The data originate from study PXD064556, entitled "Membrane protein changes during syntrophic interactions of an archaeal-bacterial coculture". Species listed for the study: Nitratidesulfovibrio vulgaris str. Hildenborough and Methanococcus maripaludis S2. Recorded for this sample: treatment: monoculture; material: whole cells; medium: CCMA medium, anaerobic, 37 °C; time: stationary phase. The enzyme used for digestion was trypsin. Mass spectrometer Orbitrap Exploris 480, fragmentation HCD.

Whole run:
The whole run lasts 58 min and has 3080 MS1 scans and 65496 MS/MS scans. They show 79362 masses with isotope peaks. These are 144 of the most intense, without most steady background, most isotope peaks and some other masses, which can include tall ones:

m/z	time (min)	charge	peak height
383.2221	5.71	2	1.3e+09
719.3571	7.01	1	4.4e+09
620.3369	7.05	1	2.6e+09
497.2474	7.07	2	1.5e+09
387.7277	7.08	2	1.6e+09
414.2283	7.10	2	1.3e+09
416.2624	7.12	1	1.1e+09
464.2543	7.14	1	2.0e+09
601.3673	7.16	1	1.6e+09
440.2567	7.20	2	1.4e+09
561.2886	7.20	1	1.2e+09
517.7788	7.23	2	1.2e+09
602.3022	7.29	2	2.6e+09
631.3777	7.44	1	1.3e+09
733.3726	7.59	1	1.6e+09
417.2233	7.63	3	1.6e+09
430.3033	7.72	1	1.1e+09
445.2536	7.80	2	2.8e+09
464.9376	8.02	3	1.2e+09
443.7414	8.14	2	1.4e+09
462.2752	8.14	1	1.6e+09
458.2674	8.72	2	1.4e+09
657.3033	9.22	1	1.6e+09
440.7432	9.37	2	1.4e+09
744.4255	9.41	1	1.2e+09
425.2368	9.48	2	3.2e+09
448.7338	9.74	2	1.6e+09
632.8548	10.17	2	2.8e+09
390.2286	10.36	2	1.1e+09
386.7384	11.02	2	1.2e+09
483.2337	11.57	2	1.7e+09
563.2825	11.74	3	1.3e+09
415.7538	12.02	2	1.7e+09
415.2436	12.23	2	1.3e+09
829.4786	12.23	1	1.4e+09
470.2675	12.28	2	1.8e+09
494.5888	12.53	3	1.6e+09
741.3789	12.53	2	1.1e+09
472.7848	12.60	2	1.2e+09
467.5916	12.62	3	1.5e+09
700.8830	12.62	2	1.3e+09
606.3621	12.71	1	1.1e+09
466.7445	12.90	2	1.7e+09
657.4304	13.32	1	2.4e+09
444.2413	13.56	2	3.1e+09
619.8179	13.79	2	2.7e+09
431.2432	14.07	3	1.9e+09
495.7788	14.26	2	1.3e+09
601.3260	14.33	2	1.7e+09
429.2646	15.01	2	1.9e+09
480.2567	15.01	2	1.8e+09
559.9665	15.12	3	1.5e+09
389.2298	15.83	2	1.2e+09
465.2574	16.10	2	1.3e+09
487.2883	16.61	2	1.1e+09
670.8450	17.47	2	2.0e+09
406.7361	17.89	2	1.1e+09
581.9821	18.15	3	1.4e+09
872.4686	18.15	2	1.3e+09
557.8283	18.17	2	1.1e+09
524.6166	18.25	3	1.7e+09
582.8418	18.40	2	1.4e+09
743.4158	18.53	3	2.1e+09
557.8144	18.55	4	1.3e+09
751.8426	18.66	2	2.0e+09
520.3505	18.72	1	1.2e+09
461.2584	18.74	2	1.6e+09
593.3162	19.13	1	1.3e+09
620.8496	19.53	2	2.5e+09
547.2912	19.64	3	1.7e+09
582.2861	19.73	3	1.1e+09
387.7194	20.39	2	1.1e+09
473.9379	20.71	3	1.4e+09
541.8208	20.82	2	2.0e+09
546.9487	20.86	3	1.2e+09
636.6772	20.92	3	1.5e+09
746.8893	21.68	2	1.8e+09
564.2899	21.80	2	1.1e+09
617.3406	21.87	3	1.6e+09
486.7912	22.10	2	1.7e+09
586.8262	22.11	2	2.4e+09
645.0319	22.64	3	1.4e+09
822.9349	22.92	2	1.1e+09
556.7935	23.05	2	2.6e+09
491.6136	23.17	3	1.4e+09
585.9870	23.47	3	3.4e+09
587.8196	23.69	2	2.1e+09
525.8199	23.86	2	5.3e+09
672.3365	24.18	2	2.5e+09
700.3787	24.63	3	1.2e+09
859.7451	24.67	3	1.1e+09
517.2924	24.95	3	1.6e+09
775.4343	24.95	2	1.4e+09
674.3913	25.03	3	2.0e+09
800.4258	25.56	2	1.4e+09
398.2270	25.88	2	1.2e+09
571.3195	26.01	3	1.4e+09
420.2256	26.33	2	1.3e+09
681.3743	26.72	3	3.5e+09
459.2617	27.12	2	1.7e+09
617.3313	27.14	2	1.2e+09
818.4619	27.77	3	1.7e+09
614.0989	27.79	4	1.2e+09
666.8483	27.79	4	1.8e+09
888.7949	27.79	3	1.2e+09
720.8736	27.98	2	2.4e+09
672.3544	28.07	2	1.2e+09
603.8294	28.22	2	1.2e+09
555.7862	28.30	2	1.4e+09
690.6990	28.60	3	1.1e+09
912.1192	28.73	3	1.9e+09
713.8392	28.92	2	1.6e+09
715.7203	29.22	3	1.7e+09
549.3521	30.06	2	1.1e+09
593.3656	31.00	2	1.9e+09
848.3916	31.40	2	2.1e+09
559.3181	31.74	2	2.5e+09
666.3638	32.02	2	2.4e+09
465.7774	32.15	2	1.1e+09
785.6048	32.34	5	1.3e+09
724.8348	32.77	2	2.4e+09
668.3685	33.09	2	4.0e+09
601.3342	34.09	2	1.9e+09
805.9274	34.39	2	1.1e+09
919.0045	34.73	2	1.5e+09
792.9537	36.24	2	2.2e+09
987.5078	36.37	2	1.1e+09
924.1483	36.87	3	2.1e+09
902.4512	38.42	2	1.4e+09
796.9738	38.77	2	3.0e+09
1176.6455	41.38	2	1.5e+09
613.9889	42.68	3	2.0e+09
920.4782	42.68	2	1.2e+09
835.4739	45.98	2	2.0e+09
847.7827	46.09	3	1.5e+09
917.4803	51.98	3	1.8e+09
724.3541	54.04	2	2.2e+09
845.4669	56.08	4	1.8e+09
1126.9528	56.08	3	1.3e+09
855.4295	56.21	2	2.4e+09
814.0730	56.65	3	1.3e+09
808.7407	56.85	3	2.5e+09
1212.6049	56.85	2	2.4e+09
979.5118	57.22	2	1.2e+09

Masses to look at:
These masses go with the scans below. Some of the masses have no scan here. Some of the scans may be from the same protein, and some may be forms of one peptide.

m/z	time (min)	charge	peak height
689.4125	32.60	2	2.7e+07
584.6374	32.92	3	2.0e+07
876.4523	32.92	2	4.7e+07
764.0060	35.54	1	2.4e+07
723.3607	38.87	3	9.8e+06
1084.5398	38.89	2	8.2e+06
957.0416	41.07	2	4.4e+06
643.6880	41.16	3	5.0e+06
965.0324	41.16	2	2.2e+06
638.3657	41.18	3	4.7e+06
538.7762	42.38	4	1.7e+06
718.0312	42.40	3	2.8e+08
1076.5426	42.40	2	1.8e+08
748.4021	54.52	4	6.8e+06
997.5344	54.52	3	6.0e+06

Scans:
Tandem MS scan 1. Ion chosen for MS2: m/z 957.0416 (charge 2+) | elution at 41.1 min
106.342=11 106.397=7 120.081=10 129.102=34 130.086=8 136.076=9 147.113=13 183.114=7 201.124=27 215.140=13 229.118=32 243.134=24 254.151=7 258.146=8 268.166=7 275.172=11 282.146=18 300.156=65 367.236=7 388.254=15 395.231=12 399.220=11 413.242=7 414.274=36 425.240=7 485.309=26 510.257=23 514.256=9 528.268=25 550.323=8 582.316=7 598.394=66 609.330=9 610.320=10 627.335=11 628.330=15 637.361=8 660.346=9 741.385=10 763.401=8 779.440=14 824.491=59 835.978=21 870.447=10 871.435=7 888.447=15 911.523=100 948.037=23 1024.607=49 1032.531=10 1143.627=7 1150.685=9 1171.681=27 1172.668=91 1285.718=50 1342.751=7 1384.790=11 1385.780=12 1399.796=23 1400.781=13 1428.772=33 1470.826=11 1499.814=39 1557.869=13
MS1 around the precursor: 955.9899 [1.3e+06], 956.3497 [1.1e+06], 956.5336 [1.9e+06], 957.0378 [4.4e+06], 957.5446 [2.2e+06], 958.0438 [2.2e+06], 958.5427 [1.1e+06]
Call: unidentified

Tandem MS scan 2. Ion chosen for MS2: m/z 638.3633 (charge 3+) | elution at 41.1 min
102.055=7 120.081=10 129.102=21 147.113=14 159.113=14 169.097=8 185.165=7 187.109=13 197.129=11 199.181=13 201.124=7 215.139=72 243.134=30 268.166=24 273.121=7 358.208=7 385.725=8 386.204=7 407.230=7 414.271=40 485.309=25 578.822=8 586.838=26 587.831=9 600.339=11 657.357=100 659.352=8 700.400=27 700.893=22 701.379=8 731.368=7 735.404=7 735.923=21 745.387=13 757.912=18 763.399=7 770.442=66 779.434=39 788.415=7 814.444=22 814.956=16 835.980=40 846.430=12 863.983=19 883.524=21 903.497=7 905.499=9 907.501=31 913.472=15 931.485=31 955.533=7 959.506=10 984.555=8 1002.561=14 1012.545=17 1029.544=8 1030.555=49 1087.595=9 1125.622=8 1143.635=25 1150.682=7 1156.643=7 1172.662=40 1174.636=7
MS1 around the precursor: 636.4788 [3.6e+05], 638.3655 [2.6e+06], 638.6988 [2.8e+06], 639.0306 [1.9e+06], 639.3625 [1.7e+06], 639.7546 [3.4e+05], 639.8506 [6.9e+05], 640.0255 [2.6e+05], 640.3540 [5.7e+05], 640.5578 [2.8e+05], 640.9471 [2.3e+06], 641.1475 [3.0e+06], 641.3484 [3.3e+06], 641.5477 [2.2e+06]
Call: no reliable match

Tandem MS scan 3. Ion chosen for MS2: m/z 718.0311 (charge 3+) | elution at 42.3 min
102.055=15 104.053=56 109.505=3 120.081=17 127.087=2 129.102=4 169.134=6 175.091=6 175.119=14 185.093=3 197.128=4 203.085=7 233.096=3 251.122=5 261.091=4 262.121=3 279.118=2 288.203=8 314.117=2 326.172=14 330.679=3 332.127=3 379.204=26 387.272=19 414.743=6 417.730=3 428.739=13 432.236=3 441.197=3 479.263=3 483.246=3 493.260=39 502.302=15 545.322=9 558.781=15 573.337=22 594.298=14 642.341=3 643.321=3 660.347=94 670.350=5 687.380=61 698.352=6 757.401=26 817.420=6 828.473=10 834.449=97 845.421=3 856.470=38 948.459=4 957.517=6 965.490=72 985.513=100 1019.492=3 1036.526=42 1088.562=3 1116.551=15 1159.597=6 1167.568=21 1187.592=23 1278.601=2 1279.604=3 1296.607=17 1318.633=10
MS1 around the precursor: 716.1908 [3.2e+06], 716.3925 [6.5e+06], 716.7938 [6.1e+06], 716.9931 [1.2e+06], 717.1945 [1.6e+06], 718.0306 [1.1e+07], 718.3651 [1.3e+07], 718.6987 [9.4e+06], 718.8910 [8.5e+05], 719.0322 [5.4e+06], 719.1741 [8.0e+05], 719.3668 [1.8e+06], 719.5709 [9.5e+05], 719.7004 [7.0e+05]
Call: RQFLDPVEMAMFNADVIR
ID confidence: 0.99
From: F420-dependent methylenetetrahydromethanopterin dehydrogenase (mtd, Q6M099)
Identified fragments: 985.51: b8; 834.45: y7; 660.35: b5; 965.49: y8; 687.38: y6; 104.05: imm. M; 1036.53: y9; 493.26: b8^2; 856.47: b7; 757.40: b6; 379.20: b6^2; 1187.59: b10; 573.34: y5; 1167.57: y10; 387.27: y3; 1296.61: y11; 120.08: imm. F; 558.78: b9^2; 102.06: imm. E; 502.30: y4; 1116.55: b9; 175.12: y1; 326.17: int(LDP); 594.30: b10^2; 428.74: b7^2; 1318.63: b11; 828.47: a7; 545.32: b4; 288.20: y2; 203.09: int(MA); 175.09: int(MA-CO); 169.13: int(PV-CO); 1159.60: a10; 817.42: y7-NH3; 957.52: a8; 251.12: int(MF-CO); 670.35: y6-NH3; 197.13: int(PV); 948.46: y8-NH3; 261.09: int(EM); 432.24: b3; 642.34: b5-H2O; 332.13: int(EMA); 262.12: int(FN); 643.32: b5-NH3; 1019.49: y9-NH3; 441.20: int(DPVE); 483.25: y8^2; 1279.60: y11-H2O+i; 233.10: int(EM-CO); 330.68: b5^2; 417.73: y7^2; 1088.56: a9; 1278.60: y11-H2O; 314.12: int(EMA-H2O); 279.12: int(MF)

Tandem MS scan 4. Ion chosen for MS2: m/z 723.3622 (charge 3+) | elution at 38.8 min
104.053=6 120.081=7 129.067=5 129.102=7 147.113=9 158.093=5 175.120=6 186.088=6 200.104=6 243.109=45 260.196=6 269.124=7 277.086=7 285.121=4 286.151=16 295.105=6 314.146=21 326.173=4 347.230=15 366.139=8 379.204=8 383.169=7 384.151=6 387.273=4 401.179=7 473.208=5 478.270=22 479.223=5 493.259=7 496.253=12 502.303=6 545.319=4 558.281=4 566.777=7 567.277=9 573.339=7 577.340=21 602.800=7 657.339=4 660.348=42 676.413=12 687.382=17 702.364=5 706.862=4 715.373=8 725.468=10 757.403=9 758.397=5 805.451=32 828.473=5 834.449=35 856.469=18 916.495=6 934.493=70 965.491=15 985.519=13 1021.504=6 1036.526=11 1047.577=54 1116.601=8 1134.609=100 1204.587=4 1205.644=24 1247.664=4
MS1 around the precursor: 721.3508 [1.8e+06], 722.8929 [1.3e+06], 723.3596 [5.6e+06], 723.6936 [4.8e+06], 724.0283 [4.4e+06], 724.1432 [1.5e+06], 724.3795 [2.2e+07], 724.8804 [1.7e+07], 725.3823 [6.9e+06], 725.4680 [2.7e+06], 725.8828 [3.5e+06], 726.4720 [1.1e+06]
Relative to scan 3, the neutral mass is about 15.99 Da heavier. The peaks in common include that scan's y1, y3, y4, y5, y6, y7, y8 and y9. Moved by the same mass, divided by the ion's charge: that scan's b9^2 to 566.78.
Call: RQFLDPVEM[Oxidation]AMFNADVIR
ID confidence: 0.99
From: F420-dependent methylenetetrahydromethanopterin dehydrogenase (mtd, Q6M099)
Identified fragments: 660.35: b5; 834.45: y7; 856.47: b7; 687.38: y6; 965.49: y8; 985.52: b8; 1036.53: y9; 567.28: b9^2+i; 757.40: b6; 379.20: b6^2; 493.26: b8^2; 573.34: y5; 120.08: imm. F; 566.78: b9^2; 175.12: y1; 502.30: y4; 104.05: imm. M; 828.47: a7; 158.09: y1-NH3; 473.21: int(PVEM[Oxidation]); 545.32: b4; 387.27: y3; 326.17: int(LDP)

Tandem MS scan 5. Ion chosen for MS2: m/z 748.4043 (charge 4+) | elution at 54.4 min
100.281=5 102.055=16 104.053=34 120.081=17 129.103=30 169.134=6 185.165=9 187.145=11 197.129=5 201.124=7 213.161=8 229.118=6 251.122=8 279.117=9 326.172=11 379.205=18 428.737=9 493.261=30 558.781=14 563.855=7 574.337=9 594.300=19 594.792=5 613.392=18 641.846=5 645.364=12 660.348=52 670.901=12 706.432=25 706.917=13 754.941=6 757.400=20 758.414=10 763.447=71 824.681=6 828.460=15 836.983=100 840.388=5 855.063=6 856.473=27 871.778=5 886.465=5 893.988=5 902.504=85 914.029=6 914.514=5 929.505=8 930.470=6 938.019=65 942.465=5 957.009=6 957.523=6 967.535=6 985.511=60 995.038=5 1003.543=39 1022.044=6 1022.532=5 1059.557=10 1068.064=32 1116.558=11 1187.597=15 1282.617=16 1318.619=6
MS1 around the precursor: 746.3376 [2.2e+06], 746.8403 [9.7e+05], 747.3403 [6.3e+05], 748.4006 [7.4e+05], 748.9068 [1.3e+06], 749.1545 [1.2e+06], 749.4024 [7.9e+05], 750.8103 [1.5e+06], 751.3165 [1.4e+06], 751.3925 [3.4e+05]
Against scan 3, the neutral mass is about 838.52 Da heavier. Recurring here: scan 3's b7^2, b8, b8^2, b9, b9^2, b10, b10^2 and b11. Moved by the same mass, divided by the ion's charge: that scan's y7^2 to 836.98 (y16^2 here), y8^2 to 902.50 (y17^2 here).
Call: RQFLDPVEMAMFNADVIRVLAGTGALR
ID confidence: 0.99
From: F420-dependent methylenetetrahydromethanopterin dehydrogenase (mtd, Q6M099)
Identified fragments: 836.98: y16^2; 902.50: y17^2; 763.45: y15^2; 938.02: y18^2; 985.51: b8; 660.35: b5; 1003.54: y19^2; 104.05: imm. M; 1068.06: y20^2; 493.26: b8^2; 856.47: b7; 706.43: y14^2; 757.40: b6; 594.30: b10^2; 613.39: y12^2; 379.21: b6^2; 120.08: imm. F; 102.06: imm. E; 1187.60: b10; 828.46: y16-NH3^2; 558.78: b9^2; 670.90: y13^2; 645.36: y7; 1116.56: b9; 326.17: int(LDP); 1059.56: y20-NH3^2; 428.74: b7^2; 279.12: int(MF); 574.34: y6; 185.17: int(VI-CO); 251.12: int(MF-CO); 213.16: int(VI); 929.51: y18-NH3^2; 201.12: int(LD-CO); 563.86: y11^2; 754.94: y15-NH3^2; 1318.62: b11; 229.12: int(LD); 957.52: a8; 169.13: int(PV-CO); 995.04: y19-NH3^2; 893.99: y17-NH3^2; 197.13: int(PV)

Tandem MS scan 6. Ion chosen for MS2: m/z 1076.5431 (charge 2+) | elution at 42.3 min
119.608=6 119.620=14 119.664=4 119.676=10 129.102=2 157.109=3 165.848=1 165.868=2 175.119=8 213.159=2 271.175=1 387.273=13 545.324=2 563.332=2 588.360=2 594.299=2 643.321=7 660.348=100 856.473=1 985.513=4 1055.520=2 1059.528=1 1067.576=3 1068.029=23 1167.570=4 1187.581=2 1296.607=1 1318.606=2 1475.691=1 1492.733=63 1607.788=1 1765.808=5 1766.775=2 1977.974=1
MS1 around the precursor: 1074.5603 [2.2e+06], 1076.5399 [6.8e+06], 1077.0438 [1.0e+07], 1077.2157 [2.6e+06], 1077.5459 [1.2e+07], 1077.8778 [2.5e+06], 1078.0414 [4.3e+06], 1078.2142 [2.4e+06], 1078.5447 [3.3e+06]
The same neutral mass as scan 3, in a different charge state and at about the same time. The peaks in common include that scan's b7, b8, b10, b10^2, y1, y3, y10 and y11.
Call: RQFLDPVEMAMFNADVIR
ID confidence: 0.90
From: F420-dependent methylenetetrahydromethanopterin dehydrogenase (mtd, Q6M099)
Identified fragments: 660.35: b5; 1492.73: y13; 1068.03: precursor-NH3^2; 387.27: y3; 175.12: y1; 643.32: b5-NH3; 1765.81: b15; 985.51: b8; 1167.57: y10; 157.11: y1-H2O; 1187.58: b10; 545.32: b4; 594.30: b10^2; 213.16: int(VI); 271.18: y2-NH3; 1977.97: b17; 1296.61: y11; 856.47: b7

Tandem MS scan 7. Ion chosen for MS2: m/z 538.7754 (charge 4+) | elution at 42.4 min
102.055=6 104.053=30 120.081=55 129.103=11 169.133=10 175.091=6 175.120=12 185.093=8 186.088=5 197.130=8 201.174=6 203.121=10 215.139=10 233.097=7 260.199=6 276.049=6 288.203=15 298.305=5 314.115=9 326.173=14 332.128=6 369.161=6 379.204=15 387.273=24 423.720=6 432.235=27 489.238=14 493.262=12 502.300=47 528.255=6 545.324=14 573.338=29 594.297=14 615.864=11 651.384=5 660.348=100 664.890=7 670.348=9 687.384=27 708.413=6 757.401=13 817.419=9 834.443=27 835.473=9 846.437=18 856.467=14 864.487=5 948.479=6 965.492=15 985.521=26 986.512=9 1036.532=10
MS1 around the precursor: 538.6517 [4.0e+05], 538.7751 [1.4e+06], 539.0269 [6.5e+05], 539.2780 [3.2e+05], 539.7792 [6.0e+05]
The same neutral mass as scan 6, in a different charge state and at about the same time. The peaks in common include scan 6's b4, b5, b7, b8, b10^2, y1 and y3.
Call: RQFLDPVEMAMFNADVIR
ID confidence: 0.99
From: F420-dependent methylenetetrahydromethanopterin dehydrogenase (mtd, Q6M099)
Identified fragments: 660.35: b5; 120.08: imm. F; 502.30: y4; 104.05: imm. M; 573.34: y5; 432.24: b3; 687.38: y6; 834.44: y7; 985.52: b8; 387.27: y3; 965.49: y8; 288.20: y2; 379.20: b6^2; 594.30: b10^2; 856.47: b7; 545.32: b4; 326.17: int(LDP); 757.40: b6; 175.12: y1; 493.26: b8^2; 1036.53: y9; 169.13: int(PV-CO); 817.42: y7-NH3; 670.35: y6-NH3; 197.13: int(PV); 948.48: y8-NH3; 332.13: int(EMA); 102.06: imm. E; 186.09: int(NA)

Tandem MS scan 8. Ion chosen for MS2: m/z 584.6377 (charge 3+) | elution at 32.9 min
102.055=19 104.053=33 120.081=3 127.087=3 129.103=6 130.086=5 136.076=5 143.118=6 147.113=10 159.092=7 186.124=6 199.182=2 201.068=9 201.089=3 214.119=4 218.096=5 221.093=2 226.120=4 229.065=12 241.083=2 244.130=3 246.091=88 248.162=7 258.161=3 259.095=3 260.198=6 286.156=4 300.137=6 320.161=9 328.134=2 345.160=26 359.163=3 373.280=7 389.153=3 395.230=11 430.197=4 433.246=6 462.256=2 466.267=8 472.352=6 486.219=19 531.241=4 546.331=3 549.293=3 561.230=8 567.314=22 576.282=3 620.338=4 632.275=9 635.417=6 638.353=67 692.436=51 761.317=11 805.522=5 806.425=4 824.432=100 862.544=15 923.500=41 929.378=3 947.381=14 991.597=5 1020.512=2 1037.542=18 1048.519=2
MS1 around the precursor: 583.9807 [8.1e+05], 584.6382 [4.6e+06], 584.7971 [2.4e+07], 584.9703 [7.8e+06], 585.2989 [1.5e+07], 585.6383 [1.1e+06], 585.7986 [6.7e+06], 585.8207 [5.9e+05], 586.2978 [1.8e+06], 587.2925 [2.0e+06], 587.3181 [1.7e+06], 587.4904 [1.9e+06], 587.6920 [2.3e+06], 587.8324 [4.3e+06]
Call: DKDAMAEEGLGYVLIK
ID confidence: 0.99
From: F420-dependent methylenetetrahydromethanopterin dehydrogenase (mtd, Q6M099)
Identified fragments: 692.44: y6; 104.05: imm. M; 102.06: imm. E; 862.54: y8; 947.38: b9; 761.32: b7; 147.11: y1; 320.16: int(GYV); 632.28: b6; 561.23: b5; 373.28: y3; 433.25: int(LGYV); 260.20: y2; 472.35: y4; 129.10: y1-H2O; 635.42: y5; 805.52: y7; 136.08: imm. Y; 130.09: y1-NH3; 430.20: b4; 226.12: b2-H2O; 389.15: int(DAMA); 929.38: b9-H2O; 244.13: b2
Further peaks fit a co-eluting peptide: MNVWATAFTK/2 at m/z 584.80, with 246.09: b2; 248.16: y2; 345.16: b3; 395.23: y3; 466.27: y4; 531.24: b4; 567.31: y5; 638.35: y6; 824.43: y7; 923.50: y8; 1037.54: y9

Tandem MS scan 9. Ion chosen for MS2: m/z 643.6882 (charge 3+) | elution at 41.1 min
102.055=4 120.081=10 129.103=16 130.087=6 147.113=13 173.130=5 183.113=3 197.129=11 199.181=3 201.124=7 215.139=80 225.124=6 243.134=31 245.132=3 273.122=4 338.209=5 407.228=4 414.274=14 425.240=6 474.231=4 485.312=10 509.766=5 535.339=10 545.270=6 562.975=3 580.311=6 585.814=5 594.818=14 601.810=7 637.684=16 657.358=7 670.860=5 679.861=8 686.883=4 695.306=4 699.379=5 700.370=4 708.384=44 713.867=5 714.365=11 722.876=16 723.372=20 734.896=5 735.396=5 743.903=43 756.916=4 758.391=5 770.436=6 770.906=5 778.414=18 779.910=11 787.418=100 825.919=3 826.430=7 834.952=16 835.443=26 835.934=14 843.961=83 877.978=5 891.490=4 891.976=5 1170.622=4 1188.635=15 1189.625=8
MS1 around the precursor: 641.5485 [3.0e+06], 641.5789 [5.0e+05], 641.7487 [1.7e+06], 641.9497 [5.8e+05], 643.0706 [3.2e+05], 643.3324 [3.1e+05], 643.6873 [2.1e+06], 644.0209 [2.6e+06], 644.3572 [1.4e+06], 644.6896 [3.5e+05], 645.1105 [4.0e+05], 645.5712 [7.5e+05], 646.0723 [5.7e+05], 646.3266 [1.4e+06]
Call: EILSAGGIPAVIIGDAPGIK with a calcium ion in place of two protons (+37.947 Da) (unlocalised)
ID confidence: 0.90
From: F420-dependent methylenetetrahydromethanopterin dehydrogenase (mtd, Q6M099)
Identified fragments: 787.42: y17^2; 843.96: y18^2; 215.14: a2; 708.38: y15^2; 743.90: y16^2; 243.13: b2; 835.44: y18-NH3^2; 778.41: y17-H2O^2; 834.95: y18-H2O^2; 129.10: y1-H2O; 637.68: precursor-H2O^3; 1188.64: y12; 594.82: y12^2; 414.27: y4; 147.11: y1; 485.31: y5; 201.12: int(LS); 225.12: b2-H2O; 425.24: b4-H2O; 130.09: y1-NH3; 699.38: y15-H2O^2; 735.40: y16-NH3^2; 734.90: y16-H2O^2; 338.21: b3-H2O; 173.13: int(LS-CO); 585.81: y12-H2O^2; 695.31: y7; 891.49: b10-H2O; 102.06: a1; 273.12: int(SAGG); 1170.62: y12-H2O; 562.98: y18^3; 183.11: int(LS-H2O)

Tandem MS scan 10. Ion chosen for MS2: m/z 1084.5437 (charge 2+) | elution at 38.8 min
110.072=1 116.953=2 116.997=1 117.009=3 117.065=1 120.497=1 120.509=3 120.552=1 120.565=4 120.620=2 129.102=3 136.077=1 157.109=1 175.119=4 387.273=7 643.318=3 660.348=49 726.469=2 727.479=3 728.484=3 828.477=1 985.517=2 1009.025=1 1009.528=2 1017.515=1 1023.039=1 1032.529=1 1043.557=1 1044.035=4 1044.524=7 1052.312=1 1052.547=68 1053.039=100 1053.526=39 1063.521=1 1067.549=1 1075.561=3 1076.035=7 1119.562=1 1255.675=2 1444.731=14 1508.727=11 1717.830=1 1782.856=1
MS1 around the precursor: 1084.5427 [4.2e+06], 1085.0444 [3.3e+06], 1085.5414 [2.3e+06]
Call: RQFLDPVEM[Oxidation]AMFNADVIR
ID confidence: 0.35
Runners-up: RQFLDPVEMAM[Oxidation]FNADVIR, probability 0.20; another sequence or form, probability 0.45
Too few site-determining ions to place the modification firmly.
From: F420-dependent methylenetetrahydromethanopterin dehydrogenase (mtd, Q6M099), if the peptide is right
Identified fragments, taking the likeliest candidate: 660.35: b5; 1444.73: y13-CH4SO; 1508.73: y13; 387.27: y3; 175.12: y1; 643.32: b5-NH3; 985.52: b8; 157.11: y1-H2O; 1119.56: y10-CH4SO

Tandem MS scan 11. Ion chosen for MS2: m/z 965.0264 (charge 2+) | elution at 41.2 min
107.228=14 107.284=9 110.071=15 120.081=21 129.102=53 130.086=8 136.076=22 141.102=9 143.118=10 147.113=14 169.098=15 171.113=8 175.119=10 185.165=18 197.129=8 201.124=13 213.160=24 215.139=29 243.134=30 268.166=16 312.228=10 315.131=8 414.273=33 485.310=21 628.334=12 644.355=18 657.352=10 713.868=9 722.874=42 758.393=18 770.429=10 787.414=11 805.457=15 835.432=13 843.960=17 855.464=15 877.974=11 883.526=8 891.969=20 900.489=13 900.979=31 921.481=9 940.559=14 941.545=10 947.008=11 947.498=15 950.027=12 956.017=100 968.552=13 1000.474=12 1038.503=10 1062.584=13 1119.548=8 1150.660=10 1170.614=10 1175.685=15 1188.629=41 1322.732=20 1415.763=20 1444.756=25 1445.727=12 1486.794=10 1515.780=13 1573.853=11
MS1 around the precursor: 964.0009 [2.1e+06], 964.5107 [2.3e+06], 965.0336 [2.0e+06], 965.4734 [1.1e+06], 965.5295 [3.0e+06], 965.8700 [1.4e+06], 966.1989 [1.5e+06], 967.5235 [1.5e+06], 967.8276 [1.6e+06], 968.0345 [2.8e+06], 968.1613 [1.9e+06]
The same neutral mass and time as scan 9, whose b2, y4, y5, y12, y17^2 and y18^2 are here too. So this is probably the same peptide, though this scan can't settle it alone.
Call: no reliable match

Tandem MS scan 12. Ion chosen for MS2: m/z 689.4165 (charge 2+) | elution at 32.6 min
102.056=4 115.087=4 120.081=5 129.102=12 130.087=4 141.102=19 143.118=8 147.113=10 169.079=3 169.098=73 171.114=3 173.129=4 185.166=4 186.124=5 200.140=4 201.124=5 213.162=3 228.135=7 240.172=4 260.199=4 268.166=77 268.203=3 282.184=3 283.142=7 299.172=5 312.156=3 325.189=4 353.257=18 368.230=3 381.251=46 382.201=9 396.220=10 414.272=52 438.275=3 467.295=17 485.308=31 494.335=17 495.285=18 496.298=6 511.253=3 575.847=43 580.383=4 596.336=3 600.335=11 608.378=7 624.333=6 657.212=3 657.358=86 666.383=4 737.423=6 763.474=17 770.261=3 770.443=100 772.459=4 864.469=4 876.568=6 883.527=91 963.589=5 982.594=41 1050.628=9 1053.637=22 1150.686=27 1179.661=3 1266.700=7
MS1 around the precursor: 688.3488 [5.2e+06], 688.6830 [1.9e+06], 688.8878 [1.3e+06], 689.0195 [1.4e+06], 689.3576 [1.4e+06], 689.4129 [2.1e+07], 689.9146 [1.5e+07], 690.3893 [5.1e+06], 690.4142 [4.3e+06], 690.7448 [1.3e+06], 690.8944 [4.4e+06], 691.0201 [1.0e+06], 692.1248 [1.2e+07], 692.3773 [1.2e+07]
Relative to scan 9, the neutral mass is about 551.22 Da lighter. Recurring here: scan 9's y1, y4 and y5.
Call: GGIPAVIIGDAPGIK
ID confidence: 0.90
From: F420-dependent methylenetetrahydromethanopterin dehydrogenase (mtd, Q6M099)
Identified fragments: 770.44: y8; 883.53: y9; 657.36: y7; 268.17: int(GIP); 169.10: int(PA); 414.27: y4; 381.25: int(IPAV); 575.85: y12^2; 982.59: y10; 485.31: y5; 1150.69: y12; 1053.64: y11; 141.10: int(PA-CO); 494.34: int(PAVII); 129.10: y1-H2O; 600.34: y6; 147.11: y1; 396.22: b5; 143.12: int(GI-CO); 228.14: b3; 608.38: b7; 325.19: b4; 580.38: a7; 185.17: int(VI-CO); 200.14: a3; 130.09: y1-NH3; 260.20: y2; 368.23: a5; 282.18: int(IPA); 171.11: int(GI); 213.16: int(VI)

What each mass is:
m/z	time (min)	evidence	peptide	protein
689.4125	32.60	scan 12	GGIPAVIIGDAPGIK	mtd
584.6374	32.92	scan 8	DKDAMAEEGLGYVLIK	mtd
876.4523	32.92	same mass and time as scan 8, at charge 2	DKDAMAEEGLGYVLIK	mtd
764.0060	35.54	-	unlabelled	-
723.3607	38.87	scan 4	RQFLDPVEM[Oxidation]AMFNADVIR	mtd
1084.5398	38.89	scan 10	RQFLDPVEM[Oxidation]AMFNADVIR (only a guess)	mtd, if the peptide is right
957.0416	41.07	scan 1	unlabelled	-
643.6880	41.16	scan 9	EILSAGGIPAVIIGDAPGIK + a calcium ion in place of two protons (+37.947 Da) (site open)	mtd
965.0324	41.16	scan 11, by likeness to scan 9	EILSAGGIPAVIIGDAPGIK and a calcium ion in place of two protons (+37.947 Da), position not fixed by the fragments	mtd
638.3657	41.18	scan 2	unlabelled	-
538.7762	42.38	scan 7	RQFLDPVEMAMFNADVIR	mtd
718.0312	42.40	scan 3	RQFLDPVEMAMFNADVIR	mtd
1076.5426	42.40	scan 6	RQFLDPVEMAMFNADVIR	mtd
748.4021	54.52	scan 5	RQFLDPVEMAMFNADVIRVLAGTGALR	mtd
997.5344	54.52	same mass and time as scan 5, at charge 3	RQFLDPVEMAMFNADVIRVLAGTGALR	mtd

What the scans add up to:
- Scans 3, 4, 5, 6, 7, 8, 9 and 12: 5 peptides of F420-dependent methylenetetrahydromethanopterin dehydrogenase (mtd, Q6M099). These scans cover residues 81-116 and 125-151 of its 277 residues. Scan 10 may belong here too.